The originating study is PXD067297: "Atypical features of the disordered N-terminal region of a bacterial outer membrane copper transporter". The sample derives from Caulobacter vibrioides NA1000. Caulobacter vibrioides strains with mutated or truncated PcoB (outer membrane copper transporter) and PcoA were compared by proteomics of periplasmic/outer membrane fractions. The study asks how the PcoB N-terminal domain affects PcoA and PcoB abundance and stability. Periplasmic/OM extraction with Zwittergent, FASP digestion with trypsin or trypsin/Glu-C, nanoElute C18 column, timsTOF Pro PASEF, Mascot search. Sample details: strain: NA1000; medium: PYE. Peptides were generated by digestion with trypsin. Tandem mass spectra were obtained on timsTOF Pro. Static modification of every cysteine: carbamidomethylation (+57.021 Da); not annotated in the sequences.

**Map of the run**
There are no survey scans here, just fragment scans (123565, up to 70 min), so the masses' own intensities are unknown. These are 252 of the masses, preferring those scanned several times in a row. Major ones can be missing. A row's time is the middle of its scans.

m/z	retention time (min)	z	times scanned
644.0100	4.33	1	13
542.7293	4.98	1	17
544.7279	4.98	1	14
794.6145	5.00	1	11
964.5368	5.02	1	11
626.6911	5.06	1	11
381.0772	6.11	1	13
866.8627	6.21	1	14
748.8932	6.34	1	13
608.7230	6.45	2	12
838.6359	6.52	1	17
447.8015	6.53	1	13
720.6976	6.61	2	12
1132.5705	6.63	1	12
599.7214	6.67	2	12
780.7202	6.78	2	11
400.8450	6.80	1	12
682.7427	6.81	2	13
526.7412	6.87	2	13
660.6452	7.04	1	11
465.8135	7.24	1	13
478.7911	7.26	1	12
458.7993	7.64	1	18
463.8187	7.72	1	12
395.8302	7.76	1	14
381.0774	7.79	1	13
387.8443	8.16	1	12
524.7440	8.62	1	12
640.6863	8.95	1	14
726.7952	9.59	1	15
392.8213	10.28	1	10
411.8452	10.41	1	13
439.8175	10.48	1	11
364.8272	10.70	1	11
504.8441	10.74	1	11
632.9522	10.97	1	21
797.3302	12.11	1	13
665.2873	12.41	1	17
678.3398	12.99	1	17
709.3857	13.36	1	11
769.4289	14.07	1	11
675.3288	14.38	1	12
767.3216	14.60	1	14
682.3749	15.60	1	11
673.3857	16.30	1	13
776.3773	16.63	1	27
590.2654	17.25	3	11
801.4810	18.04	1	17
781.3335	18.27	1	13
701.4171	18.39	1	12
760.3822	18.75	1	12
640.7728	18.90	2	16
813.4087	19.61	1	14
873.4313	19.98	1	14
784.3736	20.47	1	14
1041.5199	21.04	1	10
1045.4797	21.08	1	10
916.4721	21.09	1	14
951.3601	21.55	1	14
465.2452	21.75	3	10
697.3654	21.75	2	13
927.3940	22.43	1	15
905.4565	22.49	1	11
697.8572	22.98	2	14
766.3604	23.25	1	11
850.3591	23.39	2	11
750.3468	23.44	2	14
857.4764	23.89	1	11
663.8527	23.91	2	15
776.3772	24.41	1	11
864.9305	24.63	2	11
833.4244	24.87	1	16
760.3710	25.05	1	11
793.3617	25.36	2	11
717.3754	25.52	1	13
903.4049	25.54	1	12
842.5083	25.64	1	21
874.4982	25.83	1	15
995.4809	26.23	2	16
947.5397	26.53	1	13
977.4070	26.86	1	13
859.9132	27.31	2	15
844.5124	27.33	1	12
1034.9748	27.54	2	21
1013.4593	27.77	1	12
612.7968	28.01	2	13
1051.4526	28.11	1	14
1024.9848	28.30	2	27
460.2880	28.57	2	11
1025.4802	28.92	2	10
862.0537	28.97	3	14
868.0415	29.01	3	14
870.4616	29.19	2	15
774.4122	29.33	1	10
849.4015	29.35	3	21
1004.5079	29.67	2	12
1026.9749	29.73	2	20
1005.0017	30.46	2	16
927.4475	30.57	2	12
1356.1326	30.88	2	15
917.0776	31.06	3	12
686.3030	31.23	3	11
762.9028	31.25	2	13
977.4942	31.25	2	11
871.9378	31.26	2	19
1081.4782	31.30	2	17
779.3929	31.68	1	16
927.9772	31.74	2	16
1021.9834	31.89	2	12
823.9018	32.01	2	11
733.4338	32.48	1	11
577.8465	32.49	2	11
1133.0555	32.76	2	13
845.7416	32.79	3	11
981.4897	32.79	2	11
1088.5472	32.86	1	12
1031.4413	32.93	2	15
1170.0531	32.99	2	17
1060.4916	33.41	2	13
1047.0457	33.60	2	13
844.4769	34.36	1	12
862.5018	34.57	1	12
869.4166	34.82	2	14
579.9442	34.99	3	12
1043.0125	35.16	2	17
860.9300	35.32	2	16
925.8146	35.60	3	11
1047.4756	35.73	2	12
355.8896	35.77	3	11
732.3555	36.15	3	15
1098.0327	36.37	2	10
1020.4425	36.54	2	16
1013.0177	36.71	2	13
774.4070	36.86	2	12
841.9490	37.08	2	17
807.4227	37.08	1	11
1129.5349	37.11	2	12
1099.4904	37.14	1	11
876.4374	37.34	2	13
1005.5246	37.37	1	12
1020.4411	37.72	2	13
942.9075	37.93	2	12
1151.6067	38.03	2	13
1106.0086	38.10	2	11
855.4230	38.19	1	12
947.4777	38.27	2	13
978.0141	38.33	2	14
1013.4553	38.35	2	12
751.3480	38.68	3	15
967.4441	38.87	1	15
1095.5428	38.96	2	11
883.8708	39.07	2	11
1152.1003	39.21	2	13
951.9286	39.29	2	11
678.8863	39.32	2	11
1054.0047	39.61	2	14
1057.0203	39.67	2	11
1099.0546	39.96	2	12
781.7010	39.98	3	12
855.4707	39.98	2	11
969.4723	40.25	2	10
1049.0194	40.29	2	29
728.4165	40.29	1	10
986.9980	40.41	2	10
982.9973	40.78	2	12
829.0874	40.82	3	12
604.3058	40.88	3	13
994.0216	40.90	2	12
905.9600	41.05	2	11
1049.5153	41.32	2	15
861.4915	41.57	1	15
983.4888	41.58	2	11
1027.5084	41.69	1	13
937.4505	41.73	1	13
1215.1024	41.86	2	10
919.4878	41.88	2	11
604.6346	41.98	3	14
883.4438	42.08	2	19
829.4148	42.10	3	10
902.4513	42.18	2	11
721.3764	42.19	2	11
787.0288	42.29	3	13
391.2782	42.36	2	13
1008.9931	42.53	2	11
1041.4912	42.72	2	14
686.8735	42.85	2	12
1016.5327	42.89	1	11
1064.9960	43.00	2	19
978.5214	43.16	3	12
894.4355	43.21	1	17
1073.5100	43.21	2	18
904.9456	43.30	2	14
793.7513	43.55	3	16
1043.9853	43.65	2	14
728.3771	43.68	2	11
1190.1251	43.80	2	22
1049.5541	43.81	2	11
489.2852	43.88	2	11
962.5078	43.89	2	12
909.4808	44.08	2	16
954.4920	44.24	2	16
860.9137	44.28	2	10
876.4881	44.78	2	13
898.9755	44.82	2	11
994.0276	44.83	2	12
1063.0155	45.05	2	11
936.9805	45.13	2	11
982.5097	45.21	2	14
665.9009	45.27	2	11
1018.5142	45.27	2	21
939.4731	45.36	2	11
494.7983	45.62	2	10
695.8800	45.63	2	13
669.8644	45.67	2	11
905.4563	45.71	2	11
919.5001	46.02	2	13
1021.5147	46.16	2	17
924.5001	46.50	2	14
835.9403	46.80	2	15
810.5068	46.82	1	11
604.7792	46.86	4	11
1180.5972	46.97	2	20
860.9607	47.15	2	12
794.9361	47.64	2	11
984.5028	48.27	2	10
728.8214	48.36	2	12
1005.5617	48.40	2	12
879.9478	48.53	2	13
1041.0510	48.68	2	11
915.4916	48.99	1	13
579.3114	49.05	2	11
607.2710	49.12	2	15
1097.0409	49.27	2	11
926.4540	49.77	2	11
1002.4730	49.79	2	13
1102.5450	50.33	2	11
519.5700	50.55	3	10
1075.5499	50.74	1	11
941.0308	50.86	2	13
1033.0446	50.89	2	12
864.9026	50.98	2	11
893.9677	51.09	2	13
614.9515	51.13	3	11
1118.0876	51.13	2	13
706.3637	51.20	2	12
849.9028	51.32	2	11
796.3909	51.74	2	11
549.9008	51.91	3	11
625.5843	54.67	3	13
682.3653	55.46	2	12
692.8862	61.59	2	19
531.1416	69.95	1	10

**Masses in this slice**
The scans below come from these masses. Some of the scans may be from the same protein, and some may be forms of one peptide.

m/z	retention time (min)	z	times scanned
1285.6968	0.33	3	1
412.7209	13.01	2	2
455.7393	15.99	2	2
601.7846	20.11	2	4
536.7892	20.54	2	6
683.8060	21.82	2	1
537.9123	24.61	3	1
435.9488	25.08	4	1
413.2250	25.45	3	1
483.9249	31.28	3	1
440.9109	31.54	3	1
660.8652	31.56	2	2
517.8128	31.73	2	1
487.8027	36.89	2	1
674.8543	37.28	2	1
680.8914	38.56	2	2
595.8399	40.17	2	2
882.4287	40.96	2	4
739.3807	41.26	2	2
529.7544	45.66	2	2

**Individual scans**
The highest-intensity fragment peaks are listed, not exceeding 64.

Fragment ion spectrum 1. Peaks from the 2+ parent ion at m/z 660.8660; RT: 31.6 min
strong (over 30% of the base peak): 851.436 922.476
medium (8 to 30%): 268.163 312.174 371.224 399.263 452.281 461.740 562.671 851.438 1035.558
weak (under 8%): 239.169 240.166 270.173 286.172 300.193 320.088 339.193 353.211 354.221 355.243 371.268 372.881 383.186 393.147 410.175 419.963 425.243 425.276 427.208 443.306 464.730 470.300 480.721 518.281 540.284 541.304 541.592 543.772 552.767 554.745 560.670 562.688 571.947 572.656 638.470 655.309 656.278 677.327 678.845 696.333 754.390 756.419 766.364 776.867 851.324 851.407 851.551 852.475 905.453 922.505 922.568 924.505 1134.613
Fragment matches:
312.174  y2+
427.208  y3+
540.284  y4+
655.309  y5+
754.390  y6+
851.438  y7+
922.476  y8+
461.740  y8++
1035.558  y9+
518.281  y9++
1134.613  y10+
286.172  b3+
399.263  b4+
470.300  b5+
410.175  y3-NH3+
905.453  y8-NH3+
268.163  b3-H2O+
452.281  b5-H2O+
300.193  SVI internal
677.327  PVDLDH internal
Suggested sequence: VSVIAPVDLDHR, probability 99%
Source protein: Dihydrofolate synthase/folylpolyglutamate synthase (CCNA_03655, A0A0H3CDY1)

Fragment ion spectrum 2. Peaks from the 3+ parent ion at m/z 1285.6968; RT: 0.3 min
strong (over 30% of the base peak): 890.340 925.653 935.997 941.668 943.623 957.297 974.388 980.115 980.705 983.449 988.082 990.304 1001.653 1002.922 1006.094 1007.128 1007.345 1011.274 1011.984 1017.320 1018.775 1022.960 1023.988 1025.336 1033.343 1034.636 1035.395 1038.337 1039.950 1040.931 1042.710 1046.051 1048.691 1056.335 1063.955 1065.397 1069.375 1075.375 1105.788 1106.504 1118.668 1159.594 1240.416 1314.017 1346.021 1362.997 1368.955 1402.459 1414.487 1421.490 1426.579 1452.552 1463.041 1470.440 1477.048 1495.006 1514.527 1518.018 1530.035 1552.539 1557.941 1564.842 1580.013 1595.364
Fragment matches: no ion series assigned
Suggested sequence: no confident match

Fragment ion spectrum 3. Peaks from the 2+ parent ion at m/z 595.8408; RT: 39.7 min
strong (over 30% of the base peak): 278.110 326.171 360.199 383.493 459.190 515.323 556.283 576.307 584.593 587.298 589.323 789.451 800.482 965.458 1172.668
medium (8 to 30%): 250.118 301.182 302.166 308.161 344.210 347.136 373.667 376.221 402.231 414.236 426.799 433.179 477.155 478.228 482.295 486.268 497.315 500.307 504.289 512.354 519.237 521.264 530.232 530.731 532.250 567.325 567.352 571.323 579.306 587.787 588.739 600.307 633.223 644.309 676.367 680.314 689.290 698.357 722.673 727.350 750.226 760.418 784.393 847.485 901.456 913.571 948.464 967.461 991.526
Fragment matches:
301.182  y3+
402.231  y4+
515.323  y5+
800.482  y8+
913.571  y9+
567.325  y11++
278.110  b3+
478.228  b5+
676.367  b7+
789.451  b8+
497.315  y5-H2O+
250.118  a3+
Suggested sequence: GGYLSVVLTPGK, probability 99%
Source protein: Pilus assembly protein CpaB (cpaB, A0A0H3CC71)

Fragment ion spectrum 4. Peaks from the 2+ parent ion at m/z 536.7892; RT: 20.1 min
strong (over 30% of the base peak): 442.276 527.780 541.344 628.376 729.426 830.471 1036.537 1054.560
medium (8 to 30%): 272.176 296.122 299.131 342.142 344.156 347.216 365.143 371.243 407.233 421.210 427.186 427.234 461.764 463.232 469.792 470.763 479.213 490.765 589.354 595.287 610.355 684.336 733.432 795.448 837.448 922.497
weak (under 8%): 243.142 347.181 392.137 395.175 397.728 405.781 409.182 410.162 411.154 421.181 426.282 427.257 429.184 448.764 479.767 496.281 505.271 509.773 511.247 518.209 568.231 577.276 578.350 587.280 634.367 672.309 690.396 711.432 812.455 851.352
Fragment matches:
371.243  y3+
442.276  y4+
541.344  y5+
628.376  y6+
729.426  y7+
830.471  y8+
479.767  y9++
344.156  b4+
812.455  y8-H2O+
470.763  y9-H2O++
684.336  b8-H2O+
527.780  parent-H2O++
426.282  VAVR internal
Suggested sequence: GGQTTSVAVRP, probability 99%
Source protein: Pilus assembly protein CpaB (cpaB, A0A0H3CC71)

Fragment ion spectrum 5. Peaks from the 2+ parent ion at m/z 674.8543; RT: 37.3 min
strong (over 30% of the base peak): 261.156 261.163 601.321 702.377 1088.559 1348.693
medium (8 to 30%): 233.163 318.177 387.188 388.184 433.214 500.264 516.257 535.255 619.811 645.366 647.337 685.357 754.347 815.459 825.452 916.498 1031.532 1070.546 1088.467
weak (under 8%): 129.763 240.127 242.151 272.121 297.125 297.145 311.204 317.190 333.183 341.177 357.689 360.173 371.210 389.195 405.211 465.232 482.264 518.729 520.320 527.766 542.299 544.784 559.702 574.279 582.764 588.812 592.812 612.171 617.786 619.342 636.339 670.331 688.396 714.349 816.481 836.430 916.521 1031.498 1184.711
Fragment matches:
333.183  y3+
645.366  y6+
702.377  y7+
815.459  y8+
916.521  y9+
1031.532  y10+
1088.559  y11+
544.784  y11++
601.321  y12++
261.163  b2+
318.177  b3+
433.214  b4+
647.337  b6+
387.188  y4-NH3+
500.264  y5-NH3+
685.357  y7-NH3+
1070.546  y11-H2O+
592.812  y12-NH3++
233.163  a2+
405.211  a4+
619.342  a6+
242.151  QI internal
Suggested sequence: FLGDTIGQIAGEK, probability 99%
Source protein: Dihydrofolate synthase/folylpolyglutamate synthase (CCNA_03655, A0A0H3CDY1)

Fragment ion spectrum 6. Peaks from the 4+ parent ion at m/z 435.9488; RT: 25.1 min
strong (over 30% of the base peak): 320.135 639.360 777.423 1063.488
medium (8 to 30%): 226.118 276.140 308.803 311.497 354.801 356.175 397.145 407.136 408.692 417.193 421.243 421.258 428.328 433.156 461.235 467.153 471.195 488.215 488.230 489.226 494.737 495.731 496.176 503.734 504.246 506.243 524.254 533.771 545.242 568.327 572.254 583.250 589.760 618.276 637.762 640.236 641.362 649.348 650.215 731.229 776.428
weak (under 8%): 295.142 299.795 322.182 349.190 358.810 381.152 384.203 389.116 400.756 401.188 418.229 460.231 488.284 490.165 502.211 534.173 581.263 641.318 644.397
Fragment matches:
322.182  y2+
421.258  y3+
568.327  y4+
639.360  y5+
776.428  y6+
503.734  y8++
1063.488  y9+
589.760  y10++
618.276  y11++
506.243  b5+
494.737  y8-H2O++
581.263  y10-NH3++
320.135  b3-H2O+
417.193  b4-H2O+
488.230  b5-H2O+
545.242  b6-H2O+
226.118  PAG internal
471.195  DHAF internal
Suggested sequence: EAHPAGDGDDHAFVFR, probability 99%
Source protein: Dihydrofolate reductase (CCNA_02210, A0A0H3C9U0)

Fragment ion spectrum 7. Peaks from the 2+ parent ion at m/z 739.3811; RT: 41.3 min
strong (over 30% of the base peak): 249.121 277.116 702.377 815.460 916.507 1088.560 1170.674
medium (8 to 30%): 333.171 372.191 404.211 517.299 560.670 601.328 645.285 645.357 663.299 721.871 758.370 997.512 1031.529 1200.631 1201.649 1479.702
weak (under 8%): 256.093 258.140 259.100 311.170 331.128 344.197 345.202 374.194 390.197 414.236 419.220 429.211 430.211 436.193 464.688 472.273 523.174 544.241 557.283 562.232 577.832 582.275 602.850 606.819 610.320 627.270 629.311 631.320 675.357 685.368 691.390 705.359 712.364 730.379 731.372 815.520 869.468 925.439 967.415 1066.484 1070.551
Relative to scan 5, this peptide measures about 129.05 Da heavier. The peaks in common include that scan's y6+, y7+, y8+, y9+, y10+, y11+ and y12++.
Fragment matches:
333.171  y3+
404.211  y4+
517.299  y5+
645.357  y6+
702.377  y7+
815.460  y8+
916.507  y9+
1031.529  y10+
1088.560  y11+
1201.649  y12+
601.328  y12++
277.116  b2+
390.197  b3+
663.299  b6+
258.140  y2-H2O+
1070.551  y11-H2O+
372.191  b3-H2O+
429.211  b4-H2O+
544.241  b5-H2O+
645.285  b6-H2O+
758.370  b7-H2O+
249.121  a2+
730.379  parent-H2O++
Suggested sequence: EFLGDTIGQIAGEK, probability 99%
Source protein: Dihydrofolate synthase/folylpolyglutamate synthase (CCNA_03655, A0A0H3CDY1)

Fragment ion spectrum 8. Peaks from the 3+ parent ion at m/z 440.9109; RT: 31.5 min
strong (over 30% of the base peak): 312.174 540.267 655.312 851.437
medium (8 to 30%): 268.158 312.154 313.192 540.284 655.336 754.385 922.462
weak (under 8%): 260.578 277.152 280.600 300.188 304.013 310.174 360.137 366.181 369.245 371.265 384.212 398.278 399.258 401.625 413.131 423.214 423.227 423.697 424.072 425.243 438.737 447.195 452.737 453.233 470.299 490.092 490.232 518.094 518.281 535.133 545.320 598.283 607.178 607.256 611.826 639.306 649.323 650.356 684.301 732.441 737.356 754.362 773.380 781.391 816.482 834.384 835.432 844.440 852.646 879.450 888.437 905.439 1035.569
The same neutral mass as scan 1, at another charge and at about the same time. Shared peaks include that scan's y2+, y4+, y5+, y6+, y7+, y8+, y9+ and y9++.
Fragment matches:
312.174  y2+
540.284  y4+
655.312  y5+
754.385  y6+
851.437  y7+
922.462  y8+
1035.569  y9+
518.281  y9++
399.258  b4+
470.299  b5+
737.356  y6-NH3+
905.439  y8-NH3+
452.737  y8-H2O++
453.233  y8-NH3++
371.265  a4+
312.154  PVD internal
540.267  PVDLD internal
Suggested sequence: VSVIAPVDLDHR, probability 99%
Source protein: Dihydrofolate synthase/folylpolyglutamate synthase (CCNA_03655, A0A0H3CDY1)

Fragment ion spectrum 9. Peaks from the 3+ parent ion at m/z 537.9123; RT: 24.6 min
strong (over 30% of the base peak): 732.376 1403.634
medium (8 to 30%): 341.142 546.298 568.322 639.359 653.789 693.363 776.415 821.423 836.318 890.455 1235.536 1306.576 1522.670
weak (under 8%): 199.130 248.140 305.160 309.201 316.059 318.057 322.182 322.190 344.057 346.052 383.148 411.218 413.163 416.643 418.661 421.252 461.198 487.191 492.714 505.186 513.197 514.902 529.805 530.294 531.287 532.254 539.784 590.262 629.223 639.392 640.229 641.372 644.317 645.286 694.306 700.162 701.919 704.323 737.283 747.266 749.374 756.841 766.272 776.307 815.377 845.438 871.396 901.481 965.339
Against scan 6, this peptide measures about 129.05 Da lighter. The peaks in common include that scan's y2+, y3+, y4+, y5+ and y6+.
Fragment matches:
322.190  y2+
421.252  y3+
568.322  y4+
639.359  y5+
776.415  y6+
532.254  y9++
1235.536  y11+
1306.576  y12+
653.789  y12++
1403.634  y13+
836.318  b9+
418.661  b9++
487.191  b10++
305.160  y2-NH3+
645.286  y12-NH3++
1522.670  y14-H2O+
341.142  PAGD internal
Suggested sequence: AHPAGDGDDHAFVFR, probability 99%
Source protein: Dihydrofolate reductase (CCNA_02210, A0A0H3C9U0)

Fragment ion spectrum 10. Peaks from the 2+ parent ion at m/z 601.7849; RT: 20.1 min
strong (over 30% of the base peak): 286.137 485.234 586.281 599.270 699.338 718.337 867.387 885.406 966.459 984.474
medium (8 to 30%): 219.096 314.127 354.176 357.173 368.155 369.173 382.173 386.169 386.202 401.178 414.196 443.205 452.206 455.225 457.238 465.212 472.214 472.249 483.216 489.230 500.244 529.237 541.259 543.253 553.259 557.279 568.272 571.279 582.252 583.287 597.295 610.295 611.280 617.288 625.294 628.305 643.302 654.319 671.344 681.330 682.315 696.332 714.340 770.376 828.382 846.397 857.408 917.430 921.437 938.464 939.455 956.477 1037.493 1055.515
Fragment matches:
489.230  y4+
617.288  y6+
718.337  y7+
414.196  b5+
485.234  b6+
586.281  b7+
643.302  b8+
714.340  b9+
568.272  b7-H2O+
625.294  b8-H2O+
696.332  b9-H2O+
386.202  a5+
457.238  a6+
Suggested sequence: VAGADATGAENVQ, probability 85%; or something unlisted, probability 15%
Source protein: Flagellar hook-associated protein 1 (flaN, A0A0H3C503)

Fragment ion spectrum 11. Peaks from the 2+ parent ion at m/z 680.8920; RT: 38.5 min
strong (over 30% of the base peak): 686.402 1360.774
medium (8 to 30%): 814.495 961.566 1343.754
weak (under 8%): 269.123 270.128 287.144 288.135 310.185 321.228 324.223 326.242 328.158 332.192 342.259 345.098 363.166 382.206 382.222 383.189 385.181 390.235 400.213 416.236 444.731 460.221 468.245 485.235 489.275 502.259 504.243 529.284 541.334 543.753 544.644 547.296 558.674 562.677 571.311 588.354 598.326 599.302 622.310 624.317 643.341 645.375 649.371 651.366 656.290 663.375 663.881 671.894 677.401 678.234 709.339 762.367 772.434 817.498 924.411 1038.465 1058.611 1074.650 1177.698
Fragment matches:
686.402  y6+
814.495  y7+
961.566  y8+
1074.650  y9+
588.354  y10++
645.375  y11++
400.213  b4+
547.296  b5+
772.434  b7+
269.123  b3-H2O+
382.206  b4-H2O+
383.189  b4-NH3+
529.284  b5-H2O+
671.894  parent-H2O++
1360.774  parent+
Suggested sequence: ANTLFKPIIMGR, probability 99%
Source protein: Dihydrofolate reductase (CCNA_02210, A0A0H3C9U0)

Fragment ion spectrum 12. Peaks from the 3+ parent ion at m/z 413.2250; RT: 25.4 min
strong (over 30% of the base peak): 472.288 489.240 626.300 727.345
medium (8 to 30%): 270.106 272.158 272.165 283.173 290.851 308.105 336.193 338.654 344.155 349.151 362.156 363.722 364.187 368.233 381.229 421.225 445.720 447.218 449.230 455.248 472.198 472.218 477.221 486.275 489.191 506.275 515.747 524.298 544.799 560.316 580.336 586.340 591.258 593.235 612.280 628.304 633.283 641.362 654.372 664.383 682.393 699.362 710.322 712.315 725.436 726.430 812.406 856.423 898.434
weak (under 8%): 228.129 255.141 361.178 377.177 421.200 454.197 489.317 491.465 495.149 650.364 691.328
Fragment matches:
361.178  y3+
489.240  y5+
626.300  y6+
727.345  y7+
449.230  y9++
344.155  y3-NH3+
472.218  y5-NH3+
710.322  y7-NH3+
272.158  GIT internal
Suggested sequence: NLLGITHGAGER, probability 90%
Source protein: Uncharacterized protein (CCNA_02436, A0A0H3CC34)

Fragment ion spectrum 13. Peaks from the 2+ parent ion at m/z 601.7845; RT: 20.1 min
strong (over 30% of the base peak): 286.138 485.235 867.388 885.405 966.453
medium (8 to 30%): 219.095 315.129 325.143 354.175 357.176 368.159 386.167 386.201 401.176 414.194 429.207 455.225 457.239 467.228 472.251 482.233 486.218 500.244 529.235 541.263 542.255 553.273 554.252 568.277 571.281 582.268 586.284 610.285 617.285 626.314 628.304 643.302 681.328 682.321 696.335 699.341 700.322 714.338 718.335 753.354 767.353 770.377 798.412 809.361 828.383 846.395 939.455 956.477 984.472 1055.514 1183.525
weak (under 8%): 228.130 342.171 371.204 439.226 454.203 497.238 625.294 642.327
Same precursor as scan 10 and at about the same time. The peaks in common include scan 10's b5+, b6+, b7+, b8+, b9+, y6+ and y7+.
Fragment matches:
617.285  y6+
718.335  y7+
228.130  b3+
414.194  b5+
485.235  b6+
586.284  b7+
643.302  b8+
714.338  b9+
542.255  y5-H2O+
700.322  y7-H2O+
467.228  b6-H2O+
568.277  b7-H2O+
625.294  b8-H2O+
696.335  b9-H2O+
386.201  a5+
457.239  a6+
315.129  AEN internal
Suggested sequence: VAGADATGAENVQ, probability 99%
Source protein: Flagellar hook-associated protein 1 (flaN, A0A0H3C503)

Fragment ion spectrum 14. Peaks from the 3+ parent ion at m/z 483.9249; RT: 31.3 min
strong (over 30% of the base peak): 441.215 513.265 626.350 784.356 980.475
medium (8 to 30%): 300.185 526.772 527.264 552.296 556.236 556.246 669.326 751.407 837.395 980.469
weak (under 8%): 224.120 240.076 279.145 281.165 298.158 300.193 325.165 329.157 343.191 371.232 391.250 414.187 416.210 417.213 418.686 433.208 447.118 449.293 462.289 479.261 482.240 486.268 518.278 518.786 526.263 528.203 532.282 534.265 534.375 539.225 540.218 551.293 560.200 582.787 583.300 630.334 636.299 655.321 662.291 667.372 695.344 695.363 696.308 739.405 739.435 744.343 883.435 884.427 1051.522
Against scan 1, this peptide measures about 129.04 Da heavier. Moved by the same mass: that scan's y2+ to 441.215 (y3+ here), y3+ to 556.246 (y4+ here), y4+ to 669.326 (y5+ here), y5+ to 784.356 (y6+ here), y6+ to 883.435 (y7+ here).
Fragment matches:
441.215  y3+
556.246  y4+
669.326  y5+
784.356  y6+
883.435  y7+
980.475  y8+
1051.522  y9+
526.263  y9++
539.225  y4-NH3+
433.208  y7-H2O++
482.240  y8-NH3++
300.193  SVI internal
Suggested sequence: VSVIAPVDLDHRE, probability 99%
Source protein: Dihydrofolate synthase/folylpolyglutamate synthase (CCNA_03655, A0A0H3CDY1)

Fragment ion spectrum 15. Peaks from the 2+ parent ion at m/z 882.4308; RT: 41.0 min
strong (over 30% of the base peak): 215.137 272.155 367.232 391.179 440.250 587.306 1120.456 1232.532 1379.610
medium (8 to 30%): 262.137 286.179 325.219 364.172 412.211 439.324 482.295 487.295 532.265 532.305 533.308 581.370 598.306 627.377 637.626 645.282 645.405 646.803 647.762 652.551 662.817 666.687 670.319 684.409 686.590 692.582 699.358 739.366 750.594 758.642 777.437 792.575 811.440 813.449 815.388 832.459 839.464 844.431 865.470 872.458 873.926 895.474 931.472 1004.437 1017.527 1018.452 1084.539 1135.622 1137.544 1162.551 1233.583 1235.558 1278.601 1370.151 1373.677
Fragment matches:
391.179  y3+
587.306  y5+
1004.437  y9+
1232.532  y11+
1379.610  y12+
532.305  b5+
645.405  b6+
1017.527  b10+
1373.677  b13+
367.232  b4-H2O+
627.377  b6-H2O+
813.449  b8-H2O+
873.926  parent-NH3++
440.250  PVKD internal
Suggested sequence: VATLFIDADACPVKDE, probability 75%; or something unlisted, probability 25%
Source protein: UPF0178 protein CCNA_01273 (CCNA_01273, B8H4A1), if the peptide is right

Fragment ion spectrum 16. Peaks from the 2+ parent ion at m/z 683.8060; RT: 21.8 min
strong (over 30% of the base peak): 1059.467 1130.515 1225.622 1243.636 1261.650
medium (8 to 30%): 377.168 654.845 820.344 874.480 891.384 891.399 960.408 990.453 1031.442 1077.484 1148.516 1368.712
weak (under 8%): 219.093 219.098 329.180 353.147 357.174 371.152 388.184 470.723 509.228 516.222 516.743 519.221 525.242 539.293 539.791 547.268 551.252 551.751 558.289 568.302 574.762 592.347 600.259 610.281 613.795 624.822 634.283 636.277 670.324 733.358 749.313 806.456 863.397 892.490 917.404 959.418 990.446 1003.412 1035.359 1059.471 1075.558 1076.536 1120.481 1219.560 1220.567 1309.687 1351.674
Fragment matches:
219.098  y2+
377.168  y4+
547.268  y6+
634.283  b6+
749.313  b7+
820.344  b8+
891.384  b9+
990.453  b10+
1077.484  b11+
1148.516  b12+
574.762  b12++
1219.560  b13+
610.281  b13++
1059.471  b11-H2O+
1130.515  b12-H2O+
329.180  AAVS internal
357.174  DAAV internal
1220.567  b13+ M+1
Suggested sequence: KDFGGEDAAVSAAE, probability 99%
Source protein: Uncharacterized protein (CCNA_02436, A0A0H3CC34)

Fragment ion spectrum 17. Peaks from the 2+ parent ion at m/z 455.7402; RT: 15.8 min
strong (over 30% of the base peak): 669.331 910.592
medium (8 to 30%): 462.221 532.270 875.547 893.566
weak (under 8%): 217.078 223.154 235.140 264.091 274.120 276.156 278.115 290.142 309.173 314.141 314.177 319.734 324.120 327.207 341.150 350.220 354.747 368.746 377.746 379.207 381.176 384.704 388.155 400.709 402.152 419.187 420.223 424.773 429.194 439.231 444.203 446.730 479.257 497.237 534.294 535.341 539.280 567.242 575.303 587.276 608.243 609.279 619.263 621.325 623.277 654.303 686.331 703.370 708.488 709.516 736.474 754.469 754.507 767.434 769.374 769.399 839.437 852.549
Fragment matches:
290.142  y2+
419.187  y3+
532.270  y4+
669.331  y5+
384.704  y6++
839.437  y7+
420.223  y7++
379.207  b4+
621.325  b6+
446.730  parent-H2O++
350.220  VHI internal
479.257  VHIE internal
Suggested sequence: AAVHIEDR, probability 99%
Source protein: Probable branched-chain-amino-acid aminotransferase (CCNA_01818, A0A0H3CAD9)

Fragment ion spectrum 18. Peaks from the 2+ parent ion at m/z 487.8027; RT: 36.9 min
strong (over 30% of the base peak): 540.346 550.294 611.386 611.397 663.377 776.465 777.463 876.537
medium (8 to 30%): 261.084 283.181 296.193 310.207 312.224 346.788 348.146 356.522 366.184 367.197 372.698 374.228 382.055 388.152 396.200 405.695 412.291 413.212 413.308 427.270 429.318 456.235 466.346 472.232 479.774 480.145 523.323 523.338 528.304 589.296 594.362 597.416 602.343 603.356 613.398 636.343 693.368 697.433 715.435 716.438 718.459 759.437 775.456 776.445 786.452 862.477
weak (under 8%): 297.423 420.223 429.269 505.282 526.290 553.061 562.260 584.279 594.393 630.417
Fragment matches:
550.294  y4+
663.377  y5+
776.465  y6+
312.224  b3+
540.346  b5+
759.437  y6-NH3+
429.269  y7-H2O++
Suggested sequence: VVLLDFLR, probability 95%
Source protein: FMN-binding negative transcriptional regulator (CA606_02110, A0A290MUE4)

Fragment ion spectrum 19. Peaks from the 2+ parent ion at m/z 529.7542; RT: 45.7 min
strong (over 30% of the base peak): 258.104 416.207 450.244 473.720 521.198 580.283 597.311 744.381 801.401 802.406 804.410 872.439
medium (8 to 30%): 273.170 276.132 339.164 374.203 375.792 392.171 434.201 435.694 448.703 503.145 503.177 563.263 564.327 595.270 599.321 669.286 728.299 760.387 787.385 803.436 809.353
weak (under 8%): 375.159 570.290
Fragment matches:
450.244  y4+
597.311  y5+
744.381  y6+
801.401  y7+
872.439  y8+
258.104  b3+
580.283  y5-NH3+
276.132  AGF internal
Suggested sequence: DAAGFFGAFR, probability 99%
Source protein: Dihydrofolate synthase/folylpolyglutamate synthase (CCNA_03655, A0A0H3CDY1)

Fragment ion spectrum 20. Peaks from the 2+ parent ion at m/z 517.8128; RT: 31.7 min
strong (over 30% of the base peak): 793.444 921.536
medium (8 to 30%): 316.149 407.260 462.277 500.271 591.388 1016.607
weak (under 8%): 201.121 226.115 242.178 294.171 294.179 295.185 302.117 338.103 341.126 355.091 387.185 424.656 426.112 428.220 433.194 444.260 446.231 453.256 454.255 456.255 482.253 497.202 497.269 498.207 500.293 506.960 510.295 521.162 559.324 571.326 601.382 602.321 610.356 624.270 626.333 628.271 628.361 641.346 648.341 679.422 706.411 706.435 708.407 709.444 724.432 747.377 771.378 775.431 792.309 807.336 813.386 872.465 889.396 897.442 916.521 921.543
Fragment matches:
294.179  y2+
407.260  y3+
591.388  y5+
706.411  y6+
793.444  y7+
921.543  y8+
628.361  b6+
775.431  y7-H2O+
610.356  b6-H2O+
724.432  b7-NH3+
316.149  SDL internal
387.185  SDLA internal
Suggested sequence: LKSDLALFK, probability 99%
Source protein: Dihydrofolate reductase (CCNA_02210, A0A0H3C9U0)

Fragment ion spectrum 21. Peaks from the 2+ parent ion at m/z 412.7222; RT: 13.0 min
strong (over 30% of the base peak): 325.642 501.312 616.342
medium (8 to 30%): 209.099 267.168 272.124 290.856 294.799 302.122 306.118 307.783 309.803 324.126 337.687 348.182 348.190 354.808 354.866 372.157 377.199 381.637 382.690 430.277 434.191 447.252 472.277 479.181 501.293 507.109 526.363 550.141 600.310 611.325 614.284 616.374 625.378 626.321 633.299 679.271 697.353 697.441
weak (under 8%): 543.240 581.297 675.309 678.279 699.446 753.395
Fragment matches:
430.277  y4+
501.312  y5+
616.342  y6+
753.395  y7+
377.199  y7++
209.099  b2+
324.126  b3+
306.118  b3-H2O+
Suggested sequence: AHDAALAR, probability 95%
Source protein: Dihydrofolate synthase/folylpolyglutamate synthase (CCNA_03655, A0A0H3CDY1)

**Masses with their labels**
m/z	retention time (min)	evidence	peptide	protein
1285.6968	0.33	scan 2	unknown	-
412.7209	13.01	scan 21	AHDAALAR	Dihydrofolate synthase/folylpolyglutamate synthase (A0A0H3CDY1)
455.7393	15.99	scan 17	AAVHIEDR	Probable branched-chain-amino-acid aminotransferase (A0A0H3CAD9)
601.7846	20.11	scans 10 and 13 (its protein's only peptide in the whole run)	VAGADATGAENVQ	flaN (rests on one peptide)
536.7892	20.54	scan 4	GGQTTSVAVRP	cpaB
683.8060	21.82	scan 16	KDFGGEDAAVSAAE	Uncharacterized protein (A0A0H3CC34)
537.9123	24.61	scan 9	AHPAGDGDDHAFVFR	Dihydrofolate reductase (A0A0H3C9U0)
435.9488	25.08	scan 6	EAHPAGDGDDHAFVFR	Dihydrofolate reductase (A0A0H3C9U0)
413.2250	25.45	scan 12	NLLGITHGAGER	Uncharacterized protein (A0A0H3CC34)
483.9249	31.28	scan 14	VSVIAPVDLDHRE	Dihydrofolate synthase/folylpolyglutamate synthase (A0A0H3CDY1)
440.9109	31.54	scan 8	VSVIAPVDLDHR	Dihydrofolate synthase/folylpolyglutamate synthase (A0A0H3CDY1)
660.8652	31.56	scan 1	VSVIAPVDLDHR	Dihydrofolate synthase/folylpolyglutamate synthase (A0A0H3CDY1)
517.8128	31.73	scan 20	LKSDLALFK	Dihydrofolate reductase (A0A0H3C9U0)
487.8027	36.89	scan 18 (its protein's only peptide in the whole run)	VVLLDFLR	FMN-binding negative transcriptional regulator (A0A290MUE4) (rests on one peptide)
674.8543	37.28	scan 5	FLGDTIGQIAGEK	Dihydrofolate synthase/folylpolyglutamate synthase (A0A0H3CDY1)
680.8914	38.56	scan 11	ANTLFKPIIMGR	Dihydrofolate reductase (A0A0H3C9U0)
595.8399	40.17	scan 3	GGYLSVVLTPGK	cpaB
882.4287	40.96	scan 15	VATLFIDADACPVKDE (uncertain)	CCNA_01273, if the peptide is right
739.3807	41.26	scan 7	EFLGDTIGQIAGEK	Dihydrofolate synthase/folylpolyglutamate synthase (A0A0H3CDY1)
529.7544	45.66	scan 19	DAAGFFGAFR	Dihydrofolate synthase/folylpolyglutamate synthase (A0A0H3CDY1)

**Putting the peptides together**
- Scans 1, 5, 7, 8, 14, 19 and 21: 6 peptides of Dihydrofolate synthase/folylpolyglutamate synthase (CCNA_03655, A0A0H3CDY1). These scans cover residues 7-14, 159-184 and 351-360 of its 437 residues.
- Scans 3 and 4: 2 peptides of Pilus assembly protein CpaB (cpaB, A0A0H3CC71). These scans cover residues 149-160 and 287-297 of its 297 residues.
- Scans 6, 9, 11 and 20: 4 peptides of Dihydrofolate reductase (CCNA_02210, A0A0H3C9U0). These scans cover residues 28-48 and 151-166 of its 171 residues.
- Scans 12 and 16: 2 peptides of Uncharacterized protein (CCNA_02436, A0A0H3CC34). These scans cover residues 31-44 and 55-66 of its 149 residues.